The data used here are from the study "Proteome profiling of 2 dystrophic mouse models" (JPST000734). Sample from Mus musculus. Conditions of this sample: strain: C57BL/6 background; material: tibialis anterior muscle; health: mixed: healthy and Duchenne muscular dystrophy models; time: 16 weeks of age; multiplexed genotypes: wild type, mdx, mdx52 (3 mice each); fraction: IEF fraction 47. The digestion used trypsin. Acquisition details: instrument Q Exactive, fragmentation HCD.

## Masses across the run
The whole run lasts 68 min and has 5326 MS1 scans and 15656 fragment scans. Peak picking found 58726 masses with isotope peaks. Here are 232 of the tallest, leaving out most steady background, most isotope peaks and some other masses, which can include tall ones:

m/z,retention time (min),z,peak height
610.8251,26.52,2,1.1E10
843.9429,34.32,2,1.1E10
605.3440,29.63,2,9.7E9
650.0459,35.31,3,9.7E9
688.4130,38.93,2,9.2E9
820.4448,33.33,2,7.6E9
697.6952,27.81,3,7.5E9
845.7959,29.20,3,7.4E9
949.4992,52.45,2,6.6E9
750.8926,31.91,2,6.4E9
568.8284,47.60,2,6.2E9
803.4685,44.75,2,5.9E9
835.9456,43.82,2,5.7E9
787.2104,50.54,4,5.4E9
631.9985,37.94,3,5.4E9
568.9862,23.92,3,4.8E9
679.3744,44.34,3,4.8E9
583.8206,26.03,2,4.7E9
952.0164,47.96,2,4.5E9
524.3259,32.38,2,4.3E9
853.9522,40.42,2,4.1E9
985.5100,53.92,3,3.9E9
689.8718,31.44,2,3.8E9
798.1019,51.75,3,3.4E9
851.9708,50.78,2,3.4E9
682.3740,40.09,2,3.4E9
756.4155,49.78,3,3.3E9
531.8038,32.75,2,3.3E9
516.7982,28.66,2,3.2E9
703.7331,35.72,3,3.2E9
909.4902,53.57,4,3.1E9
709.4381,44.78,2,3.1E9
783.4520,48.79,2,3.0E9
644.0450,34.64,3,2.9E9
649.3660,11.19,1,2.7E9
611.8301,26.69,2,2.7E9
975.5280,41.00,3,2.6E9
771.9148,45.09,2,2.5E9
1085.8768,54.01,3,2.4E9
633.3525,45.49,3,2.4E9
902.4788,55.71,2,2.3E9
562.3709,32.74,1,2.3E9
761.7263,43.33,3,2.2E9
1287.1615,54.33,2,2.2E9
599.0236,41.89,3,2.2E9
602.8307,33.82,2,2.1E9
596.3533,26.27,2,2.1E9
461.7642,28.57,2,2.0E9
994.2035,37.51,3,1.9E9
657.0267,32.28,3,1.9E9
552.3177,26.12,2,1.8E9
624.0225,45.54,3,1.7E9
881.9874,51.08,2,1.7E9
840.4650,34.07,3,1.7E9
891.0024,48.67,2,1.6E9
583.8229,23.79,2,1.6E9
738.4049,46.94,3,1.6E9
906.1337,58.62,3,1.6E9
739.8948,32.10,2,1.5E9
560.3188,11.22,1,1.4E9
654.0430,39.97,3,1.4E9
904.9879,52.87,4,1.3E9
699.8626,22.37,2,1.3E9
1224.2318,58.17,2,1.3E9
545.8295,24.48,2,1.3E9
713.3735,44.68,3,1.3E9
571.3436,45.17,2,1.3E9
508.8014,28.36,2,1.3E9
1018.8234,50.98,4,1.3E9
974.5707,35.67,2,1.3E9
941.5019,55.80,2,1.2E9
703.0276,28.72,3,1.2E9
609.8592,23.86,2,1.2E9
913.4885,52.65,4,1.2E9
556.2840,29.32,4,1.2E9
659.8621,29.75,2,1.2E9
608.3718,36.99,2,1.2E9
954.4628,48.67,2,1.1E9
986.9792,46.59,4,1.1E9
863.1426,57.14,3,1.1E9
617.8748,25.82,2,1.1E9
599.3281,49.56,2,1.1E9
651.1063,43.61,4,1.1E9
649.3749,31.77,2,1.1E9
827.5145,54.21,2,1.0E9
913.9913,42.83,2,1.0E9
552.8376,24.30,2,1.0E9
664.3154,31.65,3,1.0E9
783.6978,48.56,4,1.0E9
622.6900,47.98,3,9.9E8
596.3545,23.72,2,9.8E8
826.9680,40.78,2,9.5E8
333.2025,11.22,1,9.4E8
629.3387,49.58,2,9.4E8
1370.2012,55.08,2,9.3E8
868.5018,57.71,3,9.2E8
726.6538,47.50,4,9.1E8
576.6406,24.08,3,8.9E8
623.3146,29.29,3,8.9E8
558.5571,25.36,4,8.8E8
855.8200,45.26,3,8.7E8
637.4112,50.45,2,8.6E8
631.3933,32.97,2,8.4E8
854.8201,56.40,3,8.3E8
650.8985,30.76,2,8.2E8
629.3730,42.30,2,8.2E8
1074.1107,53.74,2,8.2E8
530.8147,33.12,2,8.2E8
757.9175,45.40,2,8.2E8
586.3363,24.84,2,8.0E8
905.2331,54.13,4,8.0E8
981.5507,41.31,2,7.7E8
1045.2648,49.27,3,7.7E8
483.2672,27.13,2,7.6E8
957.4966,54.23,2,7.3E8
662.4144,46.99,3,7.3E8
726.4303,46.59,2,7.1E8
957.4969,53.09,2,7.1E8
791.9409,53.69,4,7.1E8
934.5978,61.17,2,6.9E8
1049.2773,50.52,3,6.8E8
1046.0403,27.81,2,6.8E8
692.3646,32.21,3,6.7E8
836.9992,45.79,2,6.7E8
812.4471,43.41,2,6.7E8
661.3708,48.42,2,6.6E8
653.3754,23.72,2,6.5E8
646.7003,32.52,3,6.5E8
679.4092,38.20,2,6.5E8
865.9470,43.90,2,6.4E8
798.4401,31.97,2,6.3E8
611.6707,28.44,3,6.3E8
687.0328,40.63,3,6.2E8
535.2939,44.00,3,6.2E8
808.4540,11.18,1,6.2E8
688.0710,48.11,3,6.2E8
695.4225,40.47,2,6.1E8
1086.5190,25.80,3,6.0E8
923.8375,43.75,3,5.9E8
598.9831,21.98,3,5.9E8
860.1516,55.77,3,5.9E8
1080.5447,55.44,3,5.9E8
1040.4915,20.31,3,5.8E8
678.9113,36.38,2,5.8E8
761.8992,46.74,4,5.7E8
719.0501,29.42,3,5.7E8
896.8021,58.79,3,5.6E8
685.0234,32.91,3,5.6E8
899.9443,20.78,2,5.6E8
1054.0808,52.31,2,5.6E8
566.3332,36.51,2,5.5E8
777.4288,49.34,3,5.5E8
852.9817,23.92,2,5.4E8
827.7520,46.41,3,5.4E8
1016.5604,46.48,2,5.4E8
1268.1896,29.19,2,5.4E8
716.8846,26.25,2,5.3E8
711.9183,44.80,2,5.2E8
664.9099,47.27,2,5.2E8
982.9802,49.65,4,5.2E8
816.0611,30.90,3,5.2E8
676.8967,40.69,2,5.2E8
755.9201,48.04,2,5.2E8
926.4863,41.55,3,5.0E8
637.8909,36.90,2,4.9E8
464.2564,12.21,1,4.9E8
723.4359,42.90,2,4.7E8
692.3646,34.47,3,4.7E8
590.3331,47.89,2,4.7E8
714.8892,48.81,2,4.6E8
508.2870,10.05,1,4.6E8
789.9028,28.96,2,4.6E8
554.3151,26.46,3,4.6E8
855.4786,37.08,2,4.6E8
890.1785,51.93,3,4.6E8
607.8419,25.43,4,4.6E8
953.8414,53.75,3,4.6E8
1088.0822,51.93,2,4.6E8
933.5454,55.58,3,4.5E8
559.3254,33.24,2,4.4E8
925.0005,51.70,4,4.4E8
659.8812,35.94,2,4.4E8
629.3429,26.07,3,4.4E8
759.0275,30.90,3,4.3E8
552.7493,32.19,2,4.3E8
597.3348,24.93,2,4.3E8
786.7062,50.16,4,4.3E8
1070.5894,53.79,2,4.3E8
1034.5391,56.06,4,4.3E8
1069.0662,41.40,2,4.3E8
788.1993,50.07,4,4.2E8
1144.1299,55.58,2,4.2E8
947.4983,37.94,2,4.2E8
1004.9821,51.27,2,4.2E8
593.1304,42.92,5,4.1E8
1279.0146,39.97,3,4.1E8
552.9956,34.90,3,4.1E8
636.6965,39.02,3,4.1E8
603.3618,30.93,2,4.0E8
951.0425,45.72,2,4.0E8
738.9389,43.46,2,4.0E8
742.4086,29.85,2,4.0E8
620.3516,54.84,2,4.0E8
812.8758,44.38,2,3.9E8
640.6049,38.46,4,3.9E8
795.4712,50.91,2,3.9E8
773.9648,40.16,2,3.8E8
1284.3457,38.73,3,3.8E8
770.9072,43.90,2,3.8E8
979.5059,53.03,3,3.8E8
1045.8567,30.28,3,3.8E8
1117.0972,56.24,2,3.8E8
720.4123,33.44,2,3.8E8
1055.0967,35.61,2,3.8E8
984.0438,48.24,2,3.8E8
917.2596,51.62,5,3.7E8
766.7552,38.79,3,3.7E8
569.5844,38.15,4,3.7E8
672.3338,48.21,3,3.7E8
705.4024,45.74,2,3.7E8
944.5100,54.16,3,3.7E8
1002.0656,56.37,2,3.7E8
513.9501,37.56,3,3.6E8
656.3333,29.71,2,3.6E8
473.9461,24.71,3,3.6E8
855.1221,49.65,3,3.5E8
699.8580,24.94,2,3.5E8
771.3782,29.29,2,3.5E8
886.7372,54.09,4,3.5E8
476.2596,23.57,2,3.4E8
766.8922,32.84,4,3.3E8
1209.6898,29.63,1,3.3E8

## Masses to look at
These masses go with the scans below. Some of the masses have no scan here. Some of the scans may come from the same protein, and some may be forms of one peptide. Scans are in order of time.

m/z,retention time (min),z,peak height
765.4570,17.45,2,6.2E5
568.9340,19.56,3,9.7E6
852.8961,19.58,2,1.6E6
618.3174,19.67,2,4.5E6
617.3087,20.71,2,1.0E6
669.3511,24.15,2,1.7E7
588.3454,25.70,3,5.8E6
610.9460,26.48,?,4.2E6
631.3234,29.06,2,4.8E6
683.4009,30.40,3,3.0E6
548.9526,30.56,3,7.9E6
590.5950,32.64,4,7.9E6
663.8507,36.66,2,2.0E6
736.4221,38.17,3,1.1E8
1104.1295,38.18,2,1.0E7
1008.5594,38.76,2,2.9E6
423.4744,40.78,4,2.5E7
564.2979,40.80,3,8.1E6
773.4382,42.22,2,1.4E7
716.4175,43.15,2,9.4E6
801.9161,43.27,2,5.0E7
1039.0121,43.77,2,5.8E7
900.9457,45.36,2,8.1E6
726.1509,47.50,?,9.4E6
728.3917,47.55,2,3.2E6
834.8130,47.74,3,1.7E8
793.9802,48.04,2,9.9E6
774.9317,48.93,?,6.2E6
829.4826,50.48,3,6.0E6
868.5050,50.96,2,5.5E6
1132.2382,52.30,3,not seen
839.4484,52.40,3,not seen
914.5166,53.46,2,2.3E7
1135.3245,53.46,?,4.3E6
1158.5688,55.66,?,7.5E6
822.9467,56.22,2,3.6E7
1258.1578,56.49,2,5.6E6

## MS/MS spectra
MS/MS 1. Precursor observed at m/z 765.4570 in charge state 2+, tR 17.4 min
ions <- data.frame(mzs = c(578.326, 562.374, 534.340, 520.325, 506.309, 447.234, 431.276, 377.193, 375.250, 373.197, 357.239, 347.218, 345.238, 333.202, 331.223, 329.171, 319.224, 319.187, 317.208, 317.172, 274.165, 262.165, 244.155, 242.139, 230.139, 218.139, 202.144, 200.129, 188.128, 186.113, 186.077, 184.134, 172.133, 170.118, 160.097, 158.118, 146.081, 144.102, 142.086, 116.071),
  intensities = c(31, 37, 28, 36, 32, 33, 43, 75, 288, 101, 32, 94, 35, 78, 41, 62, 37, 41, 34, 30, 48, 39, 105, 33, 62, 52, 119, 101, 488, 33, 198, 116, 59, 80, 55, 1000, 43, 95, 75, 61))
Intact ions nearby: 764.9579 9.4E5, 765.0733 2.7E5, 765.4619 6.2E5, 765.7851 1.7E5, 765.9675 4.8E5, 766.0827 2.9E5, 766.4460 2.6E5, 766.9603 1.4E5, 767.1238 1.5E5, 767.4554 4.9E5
Fragment annotation: -
Putative peptide: no peptide assigned

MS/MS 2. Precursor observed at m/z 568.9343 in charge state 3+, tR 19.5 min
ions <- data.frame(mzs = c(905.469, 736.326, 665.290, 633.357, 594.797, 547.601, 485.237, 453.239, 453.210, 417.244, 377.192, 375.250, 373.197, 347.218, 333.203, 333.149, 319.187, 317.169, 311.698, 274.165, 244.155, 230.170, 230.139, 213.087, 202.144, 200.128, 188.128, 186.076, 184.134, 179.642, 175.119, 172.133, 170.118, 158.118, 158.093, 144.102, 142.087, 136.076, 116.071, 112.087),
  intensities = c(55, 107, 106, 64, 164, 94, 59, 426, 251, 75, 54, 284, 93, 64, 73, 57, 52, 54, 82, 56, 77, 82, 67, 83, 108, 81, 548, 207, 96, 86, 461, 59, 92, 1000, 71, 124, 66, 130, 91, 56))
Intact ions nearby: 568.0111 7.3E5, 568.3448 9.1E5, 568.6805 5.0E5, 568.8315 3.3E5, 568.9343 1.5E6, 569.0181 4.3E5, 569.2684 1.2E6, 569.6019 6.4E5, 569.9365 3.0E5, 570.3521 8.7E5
Fragment annotation: 175.119: y1; 453.210: y3; 665.290: y5; 333.149: y5++; 736.326: y6; 485.237: b6++; 158.093: y1-NH3; 633.357: b3-NH3; 905.469: b6-CH4SO; 547.601: parent-CH4SO+++; 112.087: imm(R-NH3); 136.076: imm(Y); 230.170: cleaved tag
Putative peptide: [TMT6plex]-RYTM[Oxidation]GDAPDYDR
P(correct): 90%
Protein: Glutathione S-transferase Mu 4 (Gstm4, Q8R5I6)

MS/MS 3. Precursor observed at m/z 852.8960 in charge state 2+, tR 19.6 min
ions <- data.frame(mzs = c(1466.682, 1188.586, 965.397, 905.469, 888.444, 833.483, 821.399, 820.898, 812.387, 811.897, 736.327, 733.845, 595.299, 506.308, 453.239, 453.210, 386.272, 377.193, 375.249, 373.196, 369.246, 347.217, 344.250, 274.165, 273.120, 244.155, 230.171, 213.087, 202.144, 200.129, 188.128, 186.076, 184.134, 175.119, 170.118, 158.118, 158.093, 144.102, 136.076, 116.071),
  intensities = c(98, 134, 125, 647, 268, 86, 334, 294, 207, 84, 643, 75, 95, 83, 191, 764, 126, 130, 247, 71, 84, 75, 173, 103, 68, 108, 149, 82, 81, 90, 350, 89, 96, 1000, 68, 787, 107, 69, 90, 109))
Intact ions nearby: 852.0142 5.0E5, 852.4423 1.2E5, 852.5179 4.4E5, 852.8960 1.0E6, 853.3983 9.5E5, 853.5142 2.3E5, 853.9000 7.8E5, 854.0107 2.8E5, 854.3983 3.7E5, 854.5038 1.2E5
The same neutral mass as scan 2, at another charge and at about the same time. Shared peaks include scan 2's y1, y3 and y6.
Fragment annotation: 175.119: y1; 453.210: y3; 736.327: y6; 386.272: b1; 158.093: y1-NH3; 273.120: y2-NH3; 905.469: b6-CH4SO; 1188.586: b9-CH4SO; 1466.682: b11-CH4SO; 820.898: parent-CH4SO++; 136.076: imm(Y); 230.171: cleaved tag; 821.399: parent-CH4SO++ isotope
Putative peptide: [TMT6plex]-RYTM[Oxidation]GDAPDYDR
P(correct): 90%
Protein: Glutathione S-transferase Mu 4 (Gstm4, Q8R5I6)

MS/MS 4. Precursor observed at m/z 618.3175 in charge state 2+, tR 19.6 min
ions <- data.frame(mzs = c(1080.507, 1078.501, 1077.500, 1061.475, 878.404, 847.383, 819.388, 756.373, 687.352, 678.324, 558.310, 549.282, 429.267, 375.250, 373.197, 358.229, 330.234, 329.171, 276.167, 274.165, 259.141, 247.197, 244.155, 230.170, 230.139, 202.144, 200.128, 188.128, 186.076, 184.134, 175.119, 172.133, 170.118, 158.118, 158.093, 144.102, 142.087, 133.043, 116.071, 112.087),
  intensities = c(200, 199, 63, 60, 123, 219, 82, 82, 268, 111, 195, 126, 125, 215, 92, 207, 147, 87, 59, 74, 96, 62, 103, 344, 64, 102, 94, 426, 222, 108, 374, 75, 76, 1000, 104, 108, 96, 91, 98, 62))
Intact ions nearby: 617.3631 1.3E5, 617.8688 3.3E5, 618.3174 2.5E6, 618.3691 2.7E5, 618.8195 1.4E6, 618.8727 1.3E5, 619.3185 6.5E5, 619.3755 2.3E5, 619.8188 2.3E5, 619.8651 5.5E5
Fragment annotation: 175.119: y1; 276.167: y2; 549.282: y4; 678.324: y5; 878.404: y7; 358.229: b1; 429.267: b2; 558.310: b3; 687.352: b4; 847.383: b5; 158.093: y1-NH3; 259.141: y2-NH3; 330.234: a1; 819.388: a5; 112.087: imm(R-NH3); 133.043: imm(C(cam)); 230.170: cleaved tag
Putative peptide: [TMT6plex]-QAEEC[Carbamidomethyl]ITR
P(correct): 99%
Protein: Glutathione S-transferase LANCL1 (Lancl1, O89112)

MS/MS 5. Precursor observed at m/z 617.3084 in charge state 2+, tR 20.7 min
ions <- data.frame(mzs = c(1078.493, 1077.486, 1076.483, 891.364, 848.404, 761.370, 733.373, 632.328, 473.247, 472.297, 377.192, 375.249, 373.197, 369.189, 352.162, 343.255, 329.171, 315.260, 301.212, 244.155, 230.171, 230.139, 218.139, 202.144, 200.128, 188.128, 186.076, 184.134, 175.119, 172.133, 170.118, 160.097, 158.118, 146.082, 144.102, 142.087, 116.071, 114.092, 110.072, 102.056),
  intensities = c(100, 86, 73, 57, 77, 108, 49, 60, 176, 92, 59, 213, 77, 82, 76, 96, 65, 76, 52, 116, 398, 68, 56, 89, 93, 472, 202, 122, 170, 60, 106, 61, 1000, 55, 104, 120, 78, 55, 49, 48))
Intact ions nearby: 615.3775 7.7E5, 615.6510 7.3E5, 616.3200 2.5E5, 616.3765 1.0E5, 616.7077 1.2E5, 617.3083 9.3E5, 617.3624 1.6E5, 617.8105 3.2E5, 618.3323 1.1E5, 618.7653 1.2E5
Fragment annotation: 175.119: y1; 473.247: y4; 891.364: y7; 343.255: b1; 472.297: b2; 632.328: b3; 761.370: b4; 848.404: b5; 369.189: y3-NH3; 315.260: a1; 733.373: a4; 102.056: imm(E); 230.171: cleaved tag
Putative peptide: [TMT6plex]-IEC[Carbamidomethyl]ESPNR
P(correct): 99%
Protein: Phospholipid-transporting ATPase IA (Atp8a1, P70704)

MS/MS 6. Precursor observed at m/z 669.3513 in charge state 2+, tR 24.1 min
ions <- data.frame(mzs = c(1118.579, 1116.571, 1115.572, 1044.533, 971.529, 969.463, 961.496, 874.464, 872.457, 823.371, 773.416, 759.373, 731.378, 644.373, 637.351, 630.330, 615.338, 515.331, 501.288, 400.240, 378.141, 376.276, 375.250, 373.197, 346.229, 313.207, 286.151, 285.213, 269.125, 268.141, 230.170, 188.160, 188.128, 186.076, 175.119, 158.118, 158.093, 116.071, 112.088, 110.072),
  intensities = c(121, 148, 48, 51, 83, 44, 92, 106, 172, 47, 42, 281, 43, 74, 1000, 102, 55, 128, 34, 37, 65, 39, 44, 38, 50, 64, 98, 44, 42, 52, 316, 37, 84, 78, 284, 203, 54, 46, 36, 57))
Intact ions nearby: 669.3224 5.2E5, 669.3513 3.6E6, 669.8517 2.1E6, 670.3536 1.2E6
Fragment annotation: 175.119: y1; 515.331: y4; 644.373: y5; 773.416: y6; 874.464: y7; 961.496: y8; 823.371: b5; 158.093: y1-NH3; 286.151: y2-NH3; 400.240: b2-CH4SO; 501.288: b3-CH4SO; 630.330: b4-CH4SO; 759.373: b5-CH4SO; 872.457: b6-CH4SO; 971.529: b7-CH4SO; 637.351: parent-CH4SO++; 112.088: imm(R-NH3); 230.170: cleaved tag
Putative peptide: [TMT6plex]-M[Oxidation]STEEIVQR
P(correct): 99%
Protein: 26S proteasome regulatory subunit 6A (Psmc3, O88685)

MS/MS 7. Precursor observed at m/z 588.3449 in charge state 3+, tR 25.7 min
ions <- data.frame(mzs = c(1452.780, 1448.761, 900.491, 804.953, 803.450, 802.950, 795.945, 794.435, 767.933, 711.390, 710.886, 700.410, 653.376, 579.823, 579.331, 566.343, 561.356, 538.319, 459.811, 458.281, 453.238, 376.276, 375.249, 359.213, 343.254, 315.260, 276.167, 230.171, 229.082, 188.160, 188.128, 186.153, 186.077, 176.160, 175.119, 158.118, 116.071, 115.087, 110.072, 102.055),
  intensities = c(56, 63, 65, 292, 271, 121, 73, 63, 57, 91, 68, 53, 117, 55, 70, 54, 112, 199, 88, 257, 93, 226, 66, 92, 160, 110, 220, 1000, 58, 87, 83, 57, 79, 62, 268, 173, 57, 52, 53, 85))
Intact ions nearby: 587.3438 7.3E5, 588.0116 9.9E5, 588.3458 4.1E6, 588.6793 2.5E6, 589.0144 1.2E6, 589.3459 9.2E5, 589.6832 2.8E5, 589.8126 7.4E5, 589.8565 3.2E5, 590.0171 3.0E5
Fragment annotation: 376.276: y1; 561.356: y3; 459.811: y4++; 653.376: y7++; 710.886: y8++; 343.254: b1; 458.281: b2; 315.260: a1; 102.055: imm(E); 230.171: cleaved tag; 711.390: y8++ isotope
Putative peptide: [TMT6plex]-IDEEEK[TMT6plex]GQK[TMT6plex]
P(correct): 99%
Protein: Spastin (Spast, A0A3B2WC92)

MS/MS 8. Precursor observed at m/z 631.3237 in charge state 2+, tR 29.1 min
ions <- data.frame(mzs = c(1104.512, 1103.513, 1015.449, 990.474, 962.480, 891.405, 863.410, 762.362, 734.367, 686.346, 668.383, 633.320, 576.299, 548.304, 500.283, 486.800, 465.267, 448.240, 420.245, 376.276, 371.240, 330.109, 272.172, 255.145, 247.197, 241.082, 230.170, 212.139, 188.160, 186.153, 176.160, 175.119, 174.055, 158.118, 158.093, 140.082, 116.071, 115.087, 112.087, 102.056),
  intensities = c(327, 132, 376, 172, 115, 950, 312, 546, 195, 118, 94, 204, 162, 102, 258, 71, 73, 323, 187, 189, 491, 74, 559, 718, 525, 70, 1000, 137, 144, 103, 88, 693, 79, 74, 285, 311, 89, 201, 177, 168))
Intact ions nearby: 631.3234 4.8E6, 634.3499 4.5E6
Fragment annotation: 175.119: y1; 272.172: y2; 371.240: y3; 500.283: y4; 686.346: y6; 448.240: b1; 576.299: b2; 633.320: b3; 762.362: b4; 891.405: b5; 990.474: b6; 158.093: y1-NH3; 255.145: y2-NH3; 420.245: a1; 548.304: a2; 734.367: a4; 863.410: a5; 962.480: a6; 102.056: imm(E); 112.087: imm(R-NH3); 230.170: cleaved tag
Putative peptide: [TMT6plex]-W[Dioxidation]QGEEVPR
P(correct): 90%
Protein: LIM domain and actin-binding protein 1 (Lima1, Q9ERG0)

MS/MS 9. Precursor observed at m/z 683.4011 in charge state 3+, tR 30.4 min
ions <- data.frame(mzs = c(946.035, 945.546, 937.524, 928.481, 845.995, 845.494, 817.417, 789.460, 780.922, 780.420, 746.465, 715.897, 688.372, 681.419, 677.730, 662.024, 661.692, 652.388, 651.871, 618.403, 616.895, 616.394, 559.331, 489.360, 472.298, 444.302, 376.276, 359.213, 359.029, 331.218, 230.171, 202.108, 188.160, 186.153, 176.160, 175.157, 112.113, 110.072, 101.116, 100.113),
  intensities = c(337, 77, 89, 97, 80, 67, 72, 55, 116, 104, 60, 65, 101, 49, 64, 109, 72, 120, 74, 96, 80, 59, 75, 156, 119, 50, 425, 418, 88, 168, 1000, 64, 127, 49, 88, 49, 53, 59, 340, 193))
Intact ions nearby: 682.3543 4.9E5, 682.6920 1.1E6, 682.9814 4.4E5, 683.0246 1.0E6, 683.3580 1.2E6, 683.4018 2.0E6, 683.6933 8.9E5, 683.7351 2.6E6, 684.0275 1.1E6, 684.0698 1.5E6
Fragment annotation: 376.276: y1; 489.360: y2; 618.403: y3; 746.465: y4; 616.394: y6++; 845.494: y10++; 359.213: b1; 472.298: b2; 559.331: b3; 688.372: b4; 817.417: b5; 651.871: b7++; 715.897: b8++; 780.420: b9++; 331.218: a1; 444.302: a2; 677.730: parent-NH3+++; 230.171: cleaved tag; 616.895: y6++ isotope; 780.922: b9++ isotope; 845.995: y10++ isotope
Putative peptide: [TMT6plex]-ELSEEQK[TMT6plex]QEIK[TMT6plex]
P(correct): 99%
Protein: Centrin-3 (Cetn3, O35648)

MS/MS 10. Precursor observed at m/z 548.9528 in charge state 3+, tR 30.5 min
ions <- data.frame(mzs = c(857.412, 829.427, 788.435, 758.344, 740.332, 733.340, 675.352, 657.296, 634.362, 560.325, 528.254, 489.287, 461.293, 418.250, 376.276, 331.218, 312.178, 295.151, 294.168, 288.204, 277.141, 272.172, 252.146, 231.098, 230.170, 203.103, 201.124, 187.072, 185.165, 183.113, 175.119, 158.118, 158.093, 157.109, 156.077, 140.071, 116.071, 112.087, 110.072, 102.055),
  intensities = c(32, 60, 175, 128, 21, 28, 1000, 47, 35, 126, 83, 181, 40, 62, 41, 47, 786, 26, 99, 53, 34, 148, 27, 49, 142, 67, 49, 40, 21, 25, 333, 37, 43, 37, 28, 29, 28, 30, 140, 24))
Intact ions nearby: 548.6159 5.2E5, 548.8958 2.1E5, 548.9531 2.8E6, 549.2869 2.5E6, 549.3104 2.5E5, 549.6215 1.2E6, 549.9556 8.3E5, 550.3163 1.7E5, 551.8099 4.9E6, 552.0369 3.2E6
Fragment annotation: 175.119: y1; 312.178: y2; 528.254: y4; 657.296: y5; 758.344: y6; 857.412: y7; 331.218: b1; 418.250: b2; 489.287: b3; 560.325: b4; 675.352: b5; 788.435: b6; 157.109: y1-H2O; 158.093: y1-NH3; 294.168: y2-H2O; 295.151: y2-NH3; 740.332: y6-H2O; 461.293: a3; 183.113: VT-H2O internal; 187.072: AD internal; 201.124: VT internal; 203.103: TE-CO internal; 231.098: TE internal; 102.055: imm(E); 110.072: imm(H); 112.087: imm(R-NH3); 230.170: cleaved tag
Putative peptide: [TMT6plex]-TSAADLVTETDHR
P(correct): 99%
Protein: Inositol monophosphatase 2 (Impa2, Q91UZ5)

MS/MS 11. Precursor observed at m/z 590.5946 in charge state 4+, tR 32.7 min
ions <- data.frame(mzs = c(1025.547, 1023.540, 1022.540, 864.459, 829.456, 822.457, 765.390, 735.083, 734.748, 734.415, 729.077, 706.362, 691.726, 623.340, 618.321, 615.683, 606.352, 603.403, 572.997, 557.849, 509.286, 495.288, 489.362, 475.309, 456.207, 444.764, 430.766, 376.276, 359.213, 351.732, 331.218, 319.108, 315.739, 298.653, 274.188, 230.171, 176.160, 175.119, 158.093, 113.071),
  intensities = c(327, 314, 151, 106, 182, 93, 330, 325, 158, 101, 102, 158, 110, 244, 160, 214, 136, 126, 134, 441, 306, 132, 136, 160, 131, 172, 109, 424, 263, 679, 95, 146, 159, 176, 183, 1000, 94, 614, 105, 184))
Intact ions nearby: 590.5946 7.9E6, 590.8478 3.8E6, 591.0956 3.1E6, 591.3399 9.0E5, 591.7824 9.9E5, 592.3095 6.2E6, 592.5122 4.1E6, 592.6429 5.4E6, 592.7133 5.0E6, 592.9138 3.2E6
Fragment annotation: 175.119: y1; 557.849: y7++; 829.456: y12++; 351.732: b2++; 444.764: b4++; 509.286: b5++; 623.340: b7++; 572.997: b9+++; 615.683: b10+++; 158.093: y1-NH3; 606.352: y8-H2O++; 230.171: cleaved tag
Putative peptide: [TMT6plex]-K[TMT6plex]DGEEIDK[TMT6plex]NQINIR
P(correct): 99%
Protein: Myosin-binding protein C, slow-type (Mybpc1, Q6P6L5)

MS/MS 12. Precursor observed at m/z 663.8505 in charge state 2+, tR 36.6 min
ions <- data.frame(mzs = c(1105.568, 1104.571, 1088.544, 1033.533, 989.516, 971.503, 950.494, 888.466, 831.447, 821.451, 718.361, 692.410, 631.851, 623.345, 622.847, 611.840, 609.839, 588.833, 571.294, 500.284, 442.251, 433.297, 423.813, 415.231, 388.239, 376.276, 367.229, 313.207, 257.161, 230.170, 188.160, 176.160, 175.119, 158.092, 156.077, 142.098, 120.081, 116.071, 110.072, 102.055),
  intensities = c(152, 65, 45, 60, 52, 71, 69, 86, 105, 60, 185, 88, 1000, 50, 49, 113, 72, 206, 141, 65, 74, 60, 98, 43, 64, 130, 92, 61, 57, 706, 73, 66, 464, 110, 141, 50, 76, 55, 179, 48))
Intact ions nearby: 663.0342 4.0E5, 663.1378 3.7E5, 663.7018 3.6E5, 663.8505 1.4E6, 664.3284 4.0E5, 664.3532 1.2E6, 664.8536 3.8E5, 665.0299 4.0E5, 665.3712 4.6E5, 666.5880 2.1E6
Fragment annotation: 175.119: y1; 692.410: y6; 821.451: y7; 950.494: y8; 158.092: y1-NH3; 257.161: y2-NH3; 415.231: y4-NH3; 442.251: b2-CH4SO; 571.294: b3-CH4SO; 718.361: b4-CH4SO; 831.447: b5-CH4SO; 888.466: b6-CH4SO; 989.516: b7-CH4SO; 631.851: parent-CH4SO++; 102.055: imm(E); 120.081: imm(F); 230.170: cleaved tag
Putative peptide: [TMT6plex]-M[Oxidation]EEFIGTVR
P(correct): 99%
Protein: Son of sevenless homolog 1 (Sos1, Q62245)

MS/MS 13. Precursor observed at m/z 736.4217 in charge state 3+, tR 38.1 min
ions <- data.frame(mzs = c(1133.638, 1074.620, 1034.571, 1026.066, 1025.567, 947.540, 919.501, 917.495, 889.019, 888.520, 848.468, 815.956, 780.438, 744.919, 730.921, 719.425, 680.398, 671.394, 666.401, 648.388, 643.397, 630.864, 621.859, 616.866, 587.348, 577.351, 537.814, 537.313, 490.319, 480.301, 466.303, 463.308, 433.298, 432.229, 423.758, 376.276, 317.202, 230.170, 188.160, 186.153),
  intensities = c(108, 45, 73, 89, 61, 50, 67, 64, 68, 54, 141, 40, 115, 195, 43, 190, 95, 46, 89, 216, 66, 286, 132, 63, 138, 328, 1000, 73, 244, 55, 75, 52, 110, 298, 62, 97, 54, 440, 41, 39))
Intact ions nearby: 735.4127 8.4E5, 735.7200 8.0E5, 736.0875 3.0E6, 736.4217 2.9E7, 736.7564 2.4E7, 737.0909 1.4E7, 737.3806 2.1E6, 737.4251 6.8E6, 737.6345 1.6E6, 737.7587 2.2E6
Fragment annotation: 376.276: y1; 433.298: y2; 490.319: y3; 577.351: y4; 648.388: y5; 719.425: y6; 848.468: y7; 947.540: y8; 1034.571: y9; 1133.638: y10; 888.520: y14++; 317.202: b1; 432.229: b2; 423.758: b4++; 480.301: b5++; 1074.620: b6; 537.814: b6++; 587.348: b7++; 630.864: b8++; 680.398: b9++; 744.919: b10++; 780.438: b11++; 815.956: b12++; 621.859: b8-H2O++; 671.394: b9-H2O++; 643.397: DGK[TMT6plex]I internal; 230.170: cleaved tag; 889.019: y14++ isotope
Putative peptide: [TMT6plex]-SDGK[TMT6plex]IDVSVEAASGGK[TMT6plex]
P(correct): 99%
Protein: Dihydrolipoyl dehydrogenase, mitochondrial (Dld, O08749)

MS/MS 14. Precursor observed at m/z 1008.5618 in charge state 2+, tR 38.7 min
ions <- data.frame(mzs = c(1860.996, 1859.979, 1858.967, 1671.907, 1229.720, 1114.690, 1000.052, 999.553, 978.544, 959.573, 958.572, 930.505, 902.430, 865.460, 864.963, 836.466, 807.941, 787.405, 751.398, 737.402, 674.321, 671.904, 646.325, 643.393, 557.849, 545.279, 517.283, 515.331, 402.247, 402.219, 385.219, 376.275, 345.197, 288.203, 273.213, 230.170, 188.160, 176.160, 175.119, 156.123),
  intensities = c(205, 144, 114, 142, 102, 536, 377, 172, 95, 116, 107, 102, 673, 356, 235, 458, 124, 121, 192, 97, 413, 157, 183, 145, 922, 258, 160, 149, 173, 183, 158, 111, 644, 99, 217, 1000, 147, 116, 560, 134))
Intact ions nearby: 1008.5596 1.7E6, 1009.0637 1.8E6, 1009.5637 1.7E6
Fragment annotation: 175.119: y1; 288.203: y2; 402.247: y3; 515.331: y4; 643.393: y5; 1114.690: y7; 557.849: y7++; 1229.720: y8; 671.904: y9++; 836.466: y12++; 345.197: b1; 402.219: b2; 545.279: b3; 674.321: b4; 787.405: b5; 902.430: b6; 751.398: b9++; 807.941: b10++; 864.963: b11++; 385.219: y3-NH3; 517.283: a3; 646.325: a4; 999.553: parent-H2O++; 1000.052: parent-NH3++; 230.170: cleaved tag; 865.460: b11++ isotope
Putative peptide: [TMT6plex]-DGE[Methyl]EIDK[TMT6plex]NQINIR
P(correct): 90%
Protein: Myosin-binding protein C, slow-type (Mybpc1, Q6P6L5)

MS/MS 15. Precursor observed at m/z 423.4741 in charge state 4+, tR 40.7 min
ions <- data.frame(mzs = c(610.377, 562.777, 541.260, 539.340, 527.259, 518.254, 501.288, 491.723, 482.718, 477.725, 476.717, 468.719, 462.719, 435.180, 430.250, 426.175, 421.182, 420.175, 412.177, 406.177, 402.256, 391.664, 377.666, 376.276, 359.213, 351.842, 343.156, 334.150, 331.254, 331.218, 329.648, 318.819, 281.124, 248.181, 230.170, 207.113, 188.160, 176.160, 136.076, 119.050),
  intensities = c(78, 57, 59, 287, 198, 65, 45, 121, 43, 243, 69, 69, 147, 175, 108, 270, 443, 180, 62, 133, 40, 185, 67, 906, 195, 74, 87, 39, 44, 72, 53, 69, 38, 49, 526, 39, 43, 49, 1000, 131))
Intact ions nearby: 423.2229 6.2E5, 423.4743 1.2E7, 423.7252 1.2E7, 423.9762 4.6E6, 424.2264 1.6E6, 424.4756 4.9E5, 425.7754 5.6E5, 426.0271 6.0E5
Fragment annotation: 376.276: y1; 539.340: y2; 610.377: y3; 359.213: b1; 430.250: b2; 501.288: b3; 331.218: a1; 402.256: a2; 136.076: imm(Y); 230.170: cleaved tag
Putative peptide: [TMT6plex]-EAAENSLVAYK[TMT6plex] with a calcium ion in place of two protons (+37.947 Da) (unlocalised)
P(correct): 90%
Protein: 14-3-3 protein epsilon (Ywhae, P62259)

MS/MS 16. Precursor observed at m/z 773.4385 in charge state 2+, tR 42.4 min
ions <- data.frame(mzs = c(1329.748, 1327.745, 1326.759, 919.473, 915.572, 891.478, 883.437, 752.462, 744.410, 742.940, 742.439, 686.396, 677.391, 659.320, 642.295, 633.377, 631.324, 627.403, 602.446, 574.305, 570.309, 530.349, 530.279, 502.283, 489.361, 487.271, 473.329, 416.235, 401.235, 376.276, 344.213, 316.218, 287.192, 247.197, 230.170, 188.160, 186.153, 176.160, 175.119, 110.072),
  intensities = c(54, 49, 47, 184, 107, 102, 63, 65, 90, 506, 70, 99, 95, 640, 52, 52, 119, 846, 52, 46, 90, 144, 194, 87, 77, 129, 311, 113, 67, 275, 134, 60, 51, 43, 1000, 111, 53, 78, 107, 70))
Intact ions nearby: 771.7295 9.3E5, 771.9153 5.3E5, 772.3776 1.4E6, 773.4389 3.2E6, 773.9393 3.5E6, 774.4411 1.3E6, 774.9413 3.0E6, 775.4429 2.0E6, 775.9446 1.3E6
Fragment annotation: 376.276: y1; 473.329: y2; 530.349: y3; 627.403: y4; 344.213: b1; 401.235: b2; 530.279: b3; 659.320: b4; 919.473: b6; 642.295: b4-NH3; 316.218: a1; 502.283: a3; 631.324: a4; 891.478: a6; 230.170: cleaved tag
Putative peptide: [TMT6plex]-NGEEIFPGPK[TMT6plex]
P(correct): 99%
Protein: Myosin-binding protein C, slow-type (Mybpc1, Q6P6L5)

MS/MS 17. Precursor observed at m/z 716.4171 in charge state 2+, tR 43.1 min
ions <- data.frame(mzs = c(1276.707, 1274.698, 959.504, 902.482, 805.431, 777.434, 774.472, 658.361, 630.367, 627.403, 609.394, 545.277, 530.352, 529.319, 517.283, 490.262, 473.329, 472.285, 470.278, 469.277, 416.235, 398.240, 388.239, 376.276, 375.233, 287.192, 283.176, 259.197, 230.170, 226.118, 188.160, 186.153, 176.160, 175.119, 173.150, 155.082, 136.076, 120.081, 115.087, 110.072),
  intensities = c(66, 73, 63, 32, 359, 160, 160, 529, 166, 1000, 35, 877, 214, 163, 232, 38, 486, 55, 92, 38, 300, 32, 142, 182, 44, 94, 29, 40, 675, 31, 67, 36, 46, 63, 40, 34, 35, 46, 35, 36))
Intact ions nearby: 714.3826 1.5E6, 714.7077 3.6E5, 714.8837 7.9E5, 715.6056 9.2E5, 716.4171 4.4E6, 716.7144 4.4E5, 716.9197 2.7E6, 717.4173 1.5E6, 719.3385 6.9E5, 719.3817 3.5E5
Against scan 16, the neutral mass is about 114.04 Da lighter. Recurring here: that scan's y1, y2, y3 and y4. Shifted by that mass: that scan's b2 to 287.192 (b1 here), b3 to 416.235 (b2 here), b4 to 545.277 (b3 here), b6 to 805.431 (b5 here).
Fragment annotation: 376.276: y1; 473.329: y2; 530.352: y3; 627.403: y4; 774.472: y5; 287.192: b1; 416.235: b2; 545.277: b3; 658.361: b4; 805.431: b5; 902.482: b6; 959.504: b7; 609.394: y4-H2O; 259.197: a1; 388.239: a2; 517.283: a3; 630.367: a4; 777.434: a5; 155.082: PG internal; 120.081: imm(F); 230.170: cleaved tag
Putative peptide: [TMT6plex]-GEEIFPGPK[TMT6plex]
P(correct): 99%
Protein: Myosin-binding protein C, slow-type (Mybpc1, Q6P6L5)

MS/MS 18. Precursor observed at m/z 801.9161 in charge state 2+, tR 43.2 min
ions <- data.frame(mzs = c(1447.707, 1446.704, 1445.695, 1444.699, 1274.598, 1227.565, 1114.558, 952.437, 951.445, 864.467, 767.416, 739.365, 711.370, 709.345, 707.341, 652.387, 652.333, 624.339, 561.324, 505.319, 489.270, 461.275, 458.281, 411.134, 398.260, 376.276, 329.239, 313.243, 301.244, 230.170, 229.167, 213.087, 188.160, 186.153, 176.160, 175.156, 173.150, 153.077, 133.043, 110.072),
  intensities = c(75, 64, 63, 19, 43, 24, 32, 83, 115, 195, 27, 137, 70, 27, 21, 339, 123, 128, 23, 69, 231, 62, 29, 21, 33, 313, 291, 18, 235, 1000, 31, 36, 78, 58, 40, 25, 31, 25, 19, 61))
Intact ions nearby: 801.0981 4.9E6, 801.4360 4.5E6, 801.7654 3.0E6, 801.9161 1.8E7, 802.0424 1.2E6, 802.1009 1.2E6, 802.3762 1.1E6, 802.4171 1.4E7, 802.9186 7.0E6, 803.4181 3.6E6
Fragment annotation: 376.276: y1; 505.319: y2; 652.387: y3; 767.416: y4; 864.467: y5; 1114.558: y7; 1274.598: y8; 329.239: b1; 489.270: b2; 652.333: b3; 739.365: b4; 951.445: b6; 1227.565: b8; 301.244: a1; 461.275: a2; 624.339: a3; 711.370: a4; 213.087: PD internal; 411.134: C[Carbamidomethyl]YS internal; 133.043: imm(C(cam)); 230.170: cleaved tag
Putative peptide: [TMT6plex]-VC[Carbamidomethyl]YSPDFEK[TMT6plex]
P(correct): 99%
Protein: Glutathione S-transferase Mu 4 (Gstm4, Q8R5I6) (or a close relative)

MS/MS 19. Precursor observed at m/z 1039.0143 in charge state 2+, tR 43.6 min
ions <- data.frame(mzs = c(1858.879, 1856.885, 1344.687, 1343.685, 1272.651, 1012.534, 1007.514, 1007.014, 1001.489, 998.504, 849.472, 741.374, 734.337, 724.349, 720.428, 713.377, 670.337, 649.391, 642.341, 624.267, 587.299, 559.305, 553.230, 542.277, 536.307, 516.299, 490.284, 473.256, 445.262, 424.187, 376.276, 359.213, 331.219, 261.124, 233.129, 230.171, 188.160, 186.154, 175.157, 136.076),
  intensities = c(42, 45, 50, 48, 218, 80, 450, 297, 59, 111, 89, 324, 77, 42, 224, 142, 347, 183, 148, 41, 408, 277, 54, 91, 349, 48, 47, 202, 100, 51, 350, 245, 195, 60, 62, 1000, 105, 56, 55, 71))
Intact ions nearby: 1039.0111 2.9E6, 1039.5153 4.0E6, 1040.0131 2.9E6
Fragment annotation: 376.276: y1; 536.307: y2; 649.391: y3; 720.428: y4; 849.472: y5; 1012.534: y6; 1272.651: y8; 1343.685: y9; 359.213: b1; 473.256: b2; 587.299: b3; 734.337: b4; 670.337: b4-CH4SO; 741.374: b5-CH4SO; 1001.489: b7-CH4SO; 331.219: a1; 445.262: a2; 559.305: a3; 1007.014: parent-CH4SO++; 233.129: PY-CO internal; 261.124: PY internal; 424.187: PYY internal; 553.230: PYYE internal; 624.267: PYYEA internal; 136.076: imm(Y); 230.171: cleaved tag; 1007.514: parent-CH4SO++ isotope; 1344.687: y9 isotope
Putative peptide: [TMT6plex]-ENNM[Oxidation]APYYEALC[Carbamidomethyl]K[TMT6plex]
P(correct): 99%
Protein: 26S proteasome non-ATPase regulatory subunit 6 (Psmd6, Q99JI4)

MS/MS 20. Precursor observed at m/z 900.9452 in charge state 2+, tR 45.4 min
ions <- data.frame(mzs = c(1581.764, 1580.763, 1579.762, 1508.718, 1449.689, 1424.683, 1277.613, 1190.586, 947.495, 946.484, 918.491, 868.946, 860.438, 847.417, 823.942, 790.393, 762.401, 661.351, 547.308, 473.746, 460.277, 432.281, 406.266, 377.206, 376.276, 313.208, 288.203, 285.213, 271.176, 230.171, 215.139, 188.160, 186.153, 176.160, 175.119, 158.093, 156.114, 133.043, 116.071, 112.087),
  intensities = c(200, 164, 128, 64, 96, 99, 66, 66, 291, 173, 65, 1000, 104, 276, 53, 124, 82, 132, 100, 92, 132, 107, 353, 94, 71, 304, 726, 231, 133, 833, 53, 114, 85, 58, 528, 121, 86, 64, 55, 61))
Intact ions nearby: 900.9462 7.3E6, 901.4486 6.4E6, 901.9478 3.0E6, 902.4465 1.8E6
Fragment annotation: 175.119: y1; 288.203: y2; 947.495: y8; 1190.586: y10; 1277.613: y11; 1424.683: y12; 377.206: b1; 158.093: y1-NH3; 271.176: y2-NH3; 460.277: b2-CH4SO; 547.308: b3-CH4SO; 661.351: b4-CH4SO; 790.393: b5-CH4SO; 847.417: b6-CH4SO; 946.484: b7-CH4SO; 1449.689: b11-CH4SO; 868.946: parent-CH4SO++; 112.087: imm(R-NH3); 133.043: imm(C(cam)); 230.171: cleaved tag
Putative peptide: [TMT6plex]-M[Oxidation]FSNQ[Deamidated]GVC[Carbamidomethyl]TLEIR
P(correct): 75%
Also possible: [TMT6plex]-M[Oxidation]FSN[Deamidated]QGVC[Carbamidomethyl]TLEIR (25%)
Protein: Myosin-binding protein C, slow-type (Mybpc1, Q6P6L5)

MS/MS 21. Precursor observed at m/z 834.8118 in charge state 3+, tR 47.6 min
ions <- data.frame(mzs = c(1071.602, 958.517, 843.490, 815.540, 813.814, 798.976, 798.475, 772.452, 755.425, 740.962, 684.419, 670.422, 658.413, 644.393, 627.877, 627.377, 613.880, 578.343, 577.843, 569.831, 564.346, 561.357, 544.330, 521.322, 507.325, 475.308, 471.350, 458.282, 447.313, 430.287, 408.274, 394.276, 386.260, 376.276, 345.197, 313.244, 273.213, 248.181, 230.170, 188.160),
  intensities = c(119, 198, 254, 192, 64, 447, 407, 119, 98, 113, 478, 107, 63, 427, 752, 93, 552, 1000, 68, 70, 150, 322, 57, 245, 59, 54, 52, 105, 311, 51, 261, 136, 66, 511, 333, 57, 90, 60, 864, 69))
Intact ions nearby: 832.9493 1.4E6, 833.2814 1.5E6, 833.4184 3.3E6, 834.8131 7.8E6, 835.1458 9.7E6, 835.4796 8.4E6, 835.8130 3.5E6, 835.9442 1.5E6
Fragment annotation: 376.276: y1; 447.313: y2; 561.357: y3; 345.197: b1; 458.282: b2; 815.540: b3; 408.274: b3++; 521.322: b5++; 578.343: b6++; 627.877: b7++; 684.419: b8++; 740.962: b9++; 798.475: b10++; 544.330: y3-NH3; 644.393: y4-CH4SO; 772.452: y5-CH4SO; 843.490: y6-CH4SO; 958.517: y7-CH4SO; 1071.602: y8-CH4SO; 569.831: b6-NH3++; 430.287: a2; 471.350: LK[TMT6plex] internal; 230.170: cleaved tag; 798.976: b10++ isotope
Putative peptide: [TMT6plex]-DLK[TMT6plex]PENVLLDAQM[Oxidation]NAK[TMT6plex]
P(correct): 99%
Protein: 5'-AMP-activated protein kinase catalytic subunit alpha-2 (Prkaa2, Q8BRK8)

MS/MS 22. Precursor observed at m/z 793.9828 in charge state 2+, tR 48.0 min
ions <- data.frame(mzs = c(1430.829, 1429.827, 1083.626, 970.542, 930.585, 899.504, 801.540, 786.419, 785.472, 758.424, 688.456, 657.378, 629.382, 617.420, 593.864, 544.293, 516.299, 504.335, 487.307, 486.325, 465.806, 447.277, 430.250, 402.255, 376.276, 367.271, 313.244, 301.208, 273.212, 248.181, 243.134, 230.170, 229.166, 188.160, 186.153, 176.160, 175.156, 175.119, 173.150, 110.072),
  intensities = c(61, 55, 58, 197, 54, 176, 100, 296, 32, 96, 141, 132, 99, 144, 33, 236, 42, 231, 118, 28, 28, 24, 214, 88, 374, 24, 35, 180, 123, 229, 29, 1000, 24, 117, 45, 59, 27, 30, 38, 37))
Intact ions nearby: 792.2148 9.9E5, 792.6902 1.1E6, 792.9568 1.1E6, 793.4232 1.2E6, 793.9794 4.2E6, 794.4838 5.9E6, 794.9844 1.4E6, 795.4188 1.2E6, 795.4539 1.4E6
Fragment annotation: 376.276: y1; 504.335: y2; 617.420: y3; 688.456: y4; 801.540: y5; 930.585: y6; 301.208: b1; 430.250: b2; 544.293: b3; 657.378: b4; 786.419: b5; 899.504: b6; 970.542: b7; 1083.626: b8; 486.325: y2-H2O; 487.307: y2-NH3; 273.212: a1; 402.255: a2; 516.299: a3; 629.382: a4; 758.424: a5; 785.472: parent-NH3++; 243.134: LE internal; 230.170: cleaved tag
Putative peptide: [TMT6plex]-AENLELAIQK[TMT6plex]
P(correct): 99%
Protein: Paladin (Pald1, P70261)

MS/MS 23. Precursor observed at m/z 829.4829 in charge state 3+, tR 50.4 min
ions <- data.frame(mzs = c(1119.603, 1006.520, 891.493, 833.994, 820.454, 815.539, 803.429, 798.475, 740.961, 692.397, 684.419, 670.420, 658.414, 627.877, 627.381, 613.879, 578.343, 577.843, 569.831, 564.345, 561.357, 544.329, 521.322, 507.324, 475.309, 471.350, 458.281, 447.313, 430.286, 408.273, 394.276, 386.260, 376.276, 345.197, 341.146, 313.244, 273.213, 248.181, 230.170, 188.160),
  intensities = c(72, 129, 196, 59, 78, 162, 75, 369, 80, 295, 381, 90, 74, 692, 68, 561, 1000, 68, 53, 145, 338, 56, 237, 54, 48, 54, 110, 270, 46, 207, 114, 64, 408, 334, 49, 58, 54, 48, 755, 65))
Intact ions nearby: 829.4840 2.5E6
Compared with scan 21, this peptide measures about 15.99 Da lighter. The peaks in common include scan 21's b6++, b7++, b8++, b9++, b10++, y1, y2 and y3.
Fragment annotation: 376.276: y1; 447.313: y2; 561.357: y3; 692.397: y4; 820.454: y5; 891.493: y6; 1006.520: y7; 1119.603: y8; 345.197: b1; 458.281: b2; 815.539: b3; 408.273: b3++; 521.322: b5++; 578.343: b6++; 627.877: b7++; 684.419: b8++; 740.961: b9++; 798.475: b10++; 833.994: b11++; 544.329: y3-NH3; 803.429: y5-NH3; 569.831: b6-NH3++; 430.286: a2; 341.146: PEN internal; 471.350: LK[TMT6plex] internal; 230.170: cleaved tag
Putative peptide: [TMT6plex]-DLK[TMT6plex]PENVLLDAQMNAK[TMT6plex]
P(correct): 99%
Protein: 5'-AMP-activated protein kinase catalytic subunit alpha-2 (Prkaa2, Q8BRK8)

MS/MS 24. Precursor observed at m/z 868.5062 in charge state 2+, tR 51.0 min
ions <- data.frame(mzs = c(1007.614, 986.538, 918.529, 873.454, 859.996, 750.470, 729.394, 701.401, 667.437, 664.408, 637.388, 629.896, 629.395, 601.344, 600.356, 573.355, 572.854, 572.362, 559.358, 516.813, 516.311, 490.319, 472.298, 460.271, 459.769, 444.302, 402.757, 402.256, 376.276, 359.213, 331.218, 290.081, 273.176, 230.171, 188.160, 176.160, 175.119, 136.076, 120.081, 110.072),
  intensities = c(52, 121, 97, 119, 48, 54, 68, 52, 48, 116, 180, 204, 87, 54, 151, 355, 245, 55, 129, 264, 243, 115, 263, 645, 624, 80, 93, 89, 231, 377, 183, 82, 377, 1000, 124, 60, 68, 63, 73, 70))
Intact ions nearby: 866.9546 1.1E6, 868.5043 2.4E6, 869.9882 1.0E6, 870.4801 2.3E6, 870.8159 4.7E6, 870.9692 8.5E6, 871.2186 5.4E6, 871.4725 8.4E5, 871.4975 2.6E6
Fragment annotation: 376.276: y1; 490.319: y2; 637.388: y3; 750.470: y4; 1007.614: y7; 359.213: b1; 472.298: b2; 600.356: b3; 729.394: b4; 873.454: b6; 986.538: b7; 331.218: a1; 444.302: a2; 572.362: a3; 701.401: a4; 859.996: parent-NH3++; 120.081: imm(F); 230.171: cleaved tag
Putative peptide: [TMT6plex]-ELQESGLIFNK[TMT6plex]
P(correct): 99%
Protein: Surfeit locus protein 6 (Surf6, P70279)

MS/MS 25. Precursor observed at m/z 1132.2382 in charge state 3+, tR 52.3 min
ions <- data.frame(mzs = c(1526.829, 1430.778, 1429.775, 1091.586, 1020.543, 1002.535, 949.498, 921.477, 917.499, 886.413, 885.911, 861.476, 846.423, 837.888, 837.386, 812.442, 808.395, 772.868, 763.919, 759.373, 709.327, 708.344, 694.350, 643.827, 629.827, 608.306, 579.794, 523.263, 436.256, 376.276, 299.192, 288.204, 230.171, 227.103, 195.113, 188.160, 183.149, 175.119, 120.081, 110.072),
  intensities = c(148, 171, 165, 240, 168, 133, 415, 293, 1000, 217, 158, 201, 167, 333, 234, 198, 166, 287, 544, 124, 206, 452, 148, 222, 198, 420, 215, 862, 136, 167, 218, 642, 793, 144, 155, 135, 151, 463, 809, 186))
Fragment annotation: 175.119: y1; 523.263: y4; 709.327: y6; 808.395: y7; 921.477: y8; 1020.543: y9; 1091.586: y10; 1429.775: y13; 1526.829: y14; 763.919: y14++; 812.442: y15++; 579.794: b12++; 608.306: b13++; 643.827: b14++; 708.344: b15++; 772.868: b16++; 837.386: b17++; 885.911: b18++; 1002.535: y9-H2O; 195.113: PP internal; 227.103: EP internal; 436.256: PPLQ internal; 120.081: imm(F); 230.171: cleaved tag; 837.888: b17++ isotope; 886.413: b18++ isotope; 1430.778: y13 isotope
Putative peptide: [TMT6plex]-RGGGGSGGGGTQGAEEEPPPPLQAVLVADSFNR via the M+1 peak
P(correct): 99%
Protein: Translation initiation factor eIF2B subunit epsilon (Eif2b5, Q8CHW4)

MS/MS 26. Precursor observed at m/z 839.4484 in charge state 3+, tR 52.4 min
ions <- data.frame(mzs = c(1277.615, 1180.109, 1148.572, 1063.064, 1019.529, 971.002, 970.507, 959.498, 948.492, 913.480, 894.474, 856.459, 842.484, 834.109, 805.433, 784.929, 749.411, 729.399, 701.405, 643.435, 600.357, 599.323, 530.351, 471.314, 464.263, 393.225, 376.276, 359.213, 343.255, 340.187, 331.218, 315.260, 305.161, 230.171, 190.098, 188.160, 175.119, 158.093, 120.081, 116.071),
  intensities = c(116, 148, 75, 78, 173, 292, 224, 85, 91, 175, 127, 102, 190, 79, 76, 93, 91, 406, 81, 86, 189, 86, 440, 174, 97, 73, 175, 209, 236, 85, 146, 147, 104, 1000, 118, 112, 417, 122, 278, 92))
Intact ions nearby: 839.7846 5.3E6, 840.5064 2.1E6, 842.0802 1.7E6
Fragment annotation: 175.119: y1; 393.225: y3; 464.263: y4; 805.433: y7; 948.492: y8; 1019.529: y9; 1148.572: y10; 1277.615: y11; 894.474: y15++; 343.255: b1; 471.314: b2; 600.357: b3; 729.399: b4; 842.484: b5; 749.411: b10++; 784.929: b11++; 856.459: b12++; 913.480: b13++; 970.507: b14++; 158.093: y1-NH3; 305.161: y2-NH3; 315.260: a1; 701.405: a4; 120.081: imm(F); 230.171: cleaved tag; 971.002: b14++ isotope
Putative peptide: [TMT6plex]-LQEEIQLREEAE[Methyl]NNLAAFR
P(correct): 90%
Protein: Desmin (Des, P31001)

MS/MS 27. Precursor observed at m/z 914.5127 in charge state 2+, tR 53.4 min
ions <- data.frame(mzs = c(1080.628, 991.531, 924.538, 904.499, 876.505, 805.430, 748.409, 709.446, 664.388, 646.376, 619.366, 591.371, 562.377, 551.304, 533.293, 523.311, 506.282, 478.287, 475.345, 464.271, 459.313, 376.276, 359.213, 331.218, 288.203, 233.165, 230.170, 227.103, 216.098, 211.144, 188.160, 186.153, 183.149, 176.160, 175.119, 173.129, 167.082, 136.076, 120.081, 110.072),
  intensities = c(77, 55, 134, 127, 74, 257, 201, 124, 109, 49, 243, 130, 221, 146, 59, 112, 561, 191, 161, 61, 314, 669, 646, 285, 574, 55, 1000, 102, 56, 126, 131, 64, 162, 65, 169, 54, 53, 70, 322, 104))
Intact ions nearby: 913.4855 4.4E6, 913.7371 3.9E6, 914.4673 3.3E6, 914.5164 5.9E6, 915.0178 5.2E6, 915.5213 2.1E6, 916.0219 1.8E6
Fragment annotation: 376.276: y1; 475.345: y2; 562.377: y3; 709.446: y4; 924.538: y6; 1080.628: y8; 359.213: b1; 506.282: b2; 619.366: b3; 748.409: b4; 805.430: b5; 904.499: b6; 991.531: b7; 331.218: a1; 478.287: a2; 591.371: a3; 876.505: a6; 216.098: SQ internal; 120.081: imm(F); 230.170: cleaved tag
Putative peptide: [TMT6plex]-EFIEGVSQFSVK[TMT6plex]
P(correct): 90%
Protein: Calcineurin subunit B type 1 (Ppp3r1, Q63810)

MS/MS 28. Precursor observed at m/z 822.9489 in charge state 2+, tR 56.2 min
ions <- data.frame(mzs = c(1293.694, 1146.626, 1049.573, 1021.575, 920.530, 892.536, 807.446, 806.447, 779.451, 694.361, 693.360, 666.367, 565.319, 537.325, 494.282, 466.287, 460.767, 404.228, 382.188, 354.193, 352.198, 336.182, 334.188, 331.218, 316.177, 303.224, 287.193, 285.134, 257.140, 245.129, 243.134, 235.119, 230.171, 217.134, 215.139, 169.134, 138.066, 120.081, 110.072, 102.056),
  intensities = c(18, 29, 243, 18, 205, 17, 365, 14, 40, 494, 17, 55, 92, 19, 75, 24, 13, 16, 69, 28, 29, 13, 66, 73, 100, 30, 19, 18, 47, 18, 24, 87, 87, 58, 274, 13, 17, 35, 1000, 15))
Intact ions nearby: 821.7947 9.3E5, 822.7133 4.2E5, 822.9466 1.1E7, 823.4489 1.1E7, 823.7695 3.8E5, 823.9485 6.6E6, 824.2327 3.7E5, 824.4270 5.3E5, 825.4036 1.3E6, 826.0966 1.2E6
Fragment annotation: 215.139: y2; 352.198: y3; 331.218: b1; 494.282: b2; 565.319: b3; 694.361: b4; 807.446: b5; 920.530: b6; 1049.573: b7; 1146.626: b8; 1293.694: b9; 334.188: y3-H2O; 303.224: a1; 466.287: a2; 537.325: a3; 666.367: a4; 779.451: a5; 892.536: a6; 1021.575: a7; 217.134: PF-CO internal; 235.119: HP internal; 243.134: EI internal; 245.129: PF internal; 257.140: FH-CO internal; 285.134: FH internal; 382.188: PFH internal; 102.056: imm(E); 110.072: imm(H); 120.081: imm(F); 230.171: cleaved tag
Putative peptide: [TMT6plex]-TYAEILEPFHPV
P(correct): 99%
Protein: NADH dehydrogenase [ubiquinone] 1 subunit C2 (Ndufc2, Q9CQ54)

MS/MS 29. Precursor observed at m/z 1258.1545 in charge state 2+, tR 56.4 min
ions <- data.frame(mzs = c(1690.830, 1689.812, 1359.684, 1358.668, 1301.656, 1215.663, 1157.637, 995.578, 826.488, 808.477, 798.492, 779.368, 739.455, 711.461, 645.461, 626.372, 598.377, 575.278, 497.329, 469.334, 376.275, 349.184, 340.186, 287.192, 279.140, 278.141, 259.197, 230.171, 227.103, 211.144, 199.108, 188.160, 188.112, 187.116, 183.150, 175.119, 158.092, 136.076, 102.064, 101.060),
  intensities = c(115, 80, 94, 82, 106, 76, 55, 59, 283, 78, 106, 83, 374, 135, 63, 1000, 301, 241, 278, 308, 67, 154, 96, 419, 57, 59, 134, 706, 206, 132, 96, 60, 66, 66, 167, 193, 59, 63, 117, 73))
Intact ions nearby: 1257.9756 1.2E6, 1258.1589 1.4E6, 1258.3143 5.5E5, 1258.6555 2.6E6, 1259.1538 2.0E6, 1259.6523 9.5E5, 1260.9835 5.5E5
Fragment annotation: 175.119: y1; 349.184: y3; 575.278: y5; 779.368: y7; 1301.656: y13; 1358.668: y14; 1689.812: y17; 287.192: b1; 497.329: b3; 626.372: b4; 739.455: b5; 826.488: b6; 1157.637: b9; 158.092: y1-NH3; 808.477: b6-H2O; 259.197: a1; 469.334: a3; 598.377: a4; 711.461: a5; 798.492: a6; 183.150: PL-CO internal; 199.108: PE-CO internal; 211.144: PL internal; 227.103: PE internal; 340.186: PLE internal; 136.076: imm(Y); 230.171: cleaved tag
Putative peptide: [TMT6plex]-GPLELSPAYGPPGSALGFPESSR
P(correct): 99%
Protein: Protein transport protein Sec16A (Sec16a, E9QAT4)

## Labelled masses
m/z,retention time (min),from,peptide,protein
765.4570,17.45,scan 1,no label,-
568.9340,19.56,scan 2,[TMT6plex]-RYTM[Oxidation]GDAPDYDR,Gstm4
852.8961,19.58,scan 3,[TMT6plex]-RYTM[Oxidation]GDAPDYDR,Gstm4
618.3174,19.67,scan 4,[TMT6plex]-QAEEC[Carbamidomethyl]ITR,Lancl1
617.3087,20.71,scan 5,[TMT6plex]-IEC[Carbamidomethyl]ESPNR,Atp8a1
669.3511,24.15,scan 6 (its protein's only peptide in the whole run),[TMT6plex]-M[Oxidation]STEEIVQR,Psmc3 (rests on one peptide)
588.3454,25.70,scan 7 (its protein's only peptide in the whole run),[TMT6plex]-IDEEEK[TMT6plex]GQK[TMT6plex],Spast (rests on one peptide)
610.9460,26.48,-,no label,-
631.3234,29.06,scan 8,[TMT6plex]-W[Dioxidation]QGEEVPR,Lima1
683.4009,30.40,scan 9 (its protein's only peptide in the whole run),[TMT6plex]-ELSEEQK[TMT6plex]QEIK[TMT6plex],Cetn3 (rests on one peptide)
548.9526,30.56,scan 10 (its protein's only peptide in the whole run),[TMT6plex]-TSAADLVTETDHR,Impa2 (rests on one peptide)
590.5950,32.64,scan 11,[TMT6plex]-K[TMT6plex]DGEEIDK[TMT6plex]NQINIR,Mybpc1
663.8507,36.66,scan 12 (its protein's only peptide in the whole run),[TMT6plex]-M[Oxidation]EEFIGTVR,Sos1 (rests on one peptide)
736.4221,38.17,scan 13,[TMT6plex]-SDGK[TMT6plex]IDVSVEAASGGK[TMT6plex],Dld
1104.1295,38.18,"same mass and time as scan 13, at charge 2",[TMT6plex]-SDGK[TMT6plex]IDVSVEAASGGK[TMT6plex],Dld
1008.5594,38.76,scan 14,[TMT6plex]-DGE[Methyl]EIDK[TMT6plex]NQINIR,Mybpc1
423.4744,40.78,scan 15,[TMT6plex]-EAAENSLVAYK[TMT6plex] with a calcium ion in place of two protons (+37.947 Da); the site is not settled,Ywhae
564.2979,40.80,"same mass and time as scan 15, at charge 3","[TMT6plex]-EAAENSLVAYK[TMT6plex], carrying a calcium ion in place of two protons (+37.947 Da) at an undetermined site",Ywhae
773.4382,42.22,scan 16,[TMT6plex]-NGEEIFPGPK[TMT6plex],Mybpc1
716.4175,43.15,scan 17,[TMT6plex]-GEEIFPGPK[TMT6plex],Mybpc1
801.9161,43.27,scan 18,[TMT6plex]-VC[Carbamidomethyl]YSPDFEK[TMT6plex],Gstm4 (or a close relative)
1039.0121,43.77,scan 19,[TMT6plex]-ENNM[Oxidation]APYYEALC[Carbamidomethyl]K[TMT6plex],Psmd6
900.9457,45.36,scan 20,[TMT6plex]-M[Oxidation]FSNQ[Deamidated]GVC[Carbamidomethyl]TLEIR (site uncertain),Mybpc1
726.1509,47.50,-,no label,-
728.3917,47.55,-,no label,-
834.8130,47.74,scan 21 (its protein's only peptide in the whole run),[TMT6plex]-DLK[TMT6plex]PENVLLDAQM[Oxidation]NAK[TMT6plex],Prkaa2 (rests on one peptide)
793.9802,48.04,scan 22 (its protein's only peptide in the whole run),[TMT6plex]-AENLELAIQK[TMT6plex],Pald1 (rests on one peptide)
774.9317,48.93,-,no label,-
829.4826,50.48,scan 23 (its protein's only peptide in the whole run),[TMT6plex]-DLK[TMT6plex]PENVLLDAQMNAK[TMT6plex],Prkaa2 (rests on one peptide)
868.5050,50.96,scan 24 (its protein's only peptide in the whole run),[TMT6plex]-ELQESGLIFNK[TMT6plex],Surf6 (rests on one peptide)
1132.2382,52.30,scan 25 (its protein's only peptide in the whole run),[TMT6plex]-RGGGGSGGGGTQGAEEEPPPPLQAVLVADSFNR via the M+1 peak,Eif2b5 (rests on one peptide)
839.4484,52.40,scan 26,[TMT6plex]-LQEEIQLREEAE[Methyl]NNLAAFR,Des
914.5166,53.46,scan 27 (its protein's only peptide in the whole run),[TMT6plex]-EFIEGVSQFSVK[TMT6plex],Ppp3r1 (rests on one peptide)
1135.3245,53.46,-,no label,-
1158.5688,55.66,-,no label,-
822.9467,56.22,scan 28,[TMT6plex]-TYAEILEPFHPV,Ndufc2
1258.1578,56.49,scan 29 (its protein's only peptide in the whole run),[TMT6plex]-GPLELSPAYGPPGSALGFPESSR,Sec16a (rests on one peptide)

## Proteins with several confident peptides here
- Scans 2, 3 and 18: 2 peptides of Glutathione S-transferase Mu 4 (Gstm4, Q8R5I6). These scans cover residues 32-43 and 114-122 of its 218 residues. 1 of the peptides could also come from a close relative.
- Scans 11, 14, 16, 17 and 20: 5 peptides of Myosin-binding protein C, slow-type (Mybpc1, Q6P6L5). These scans cover residues 378-387, 858-871 and 1078-1090 of its 1124 residues.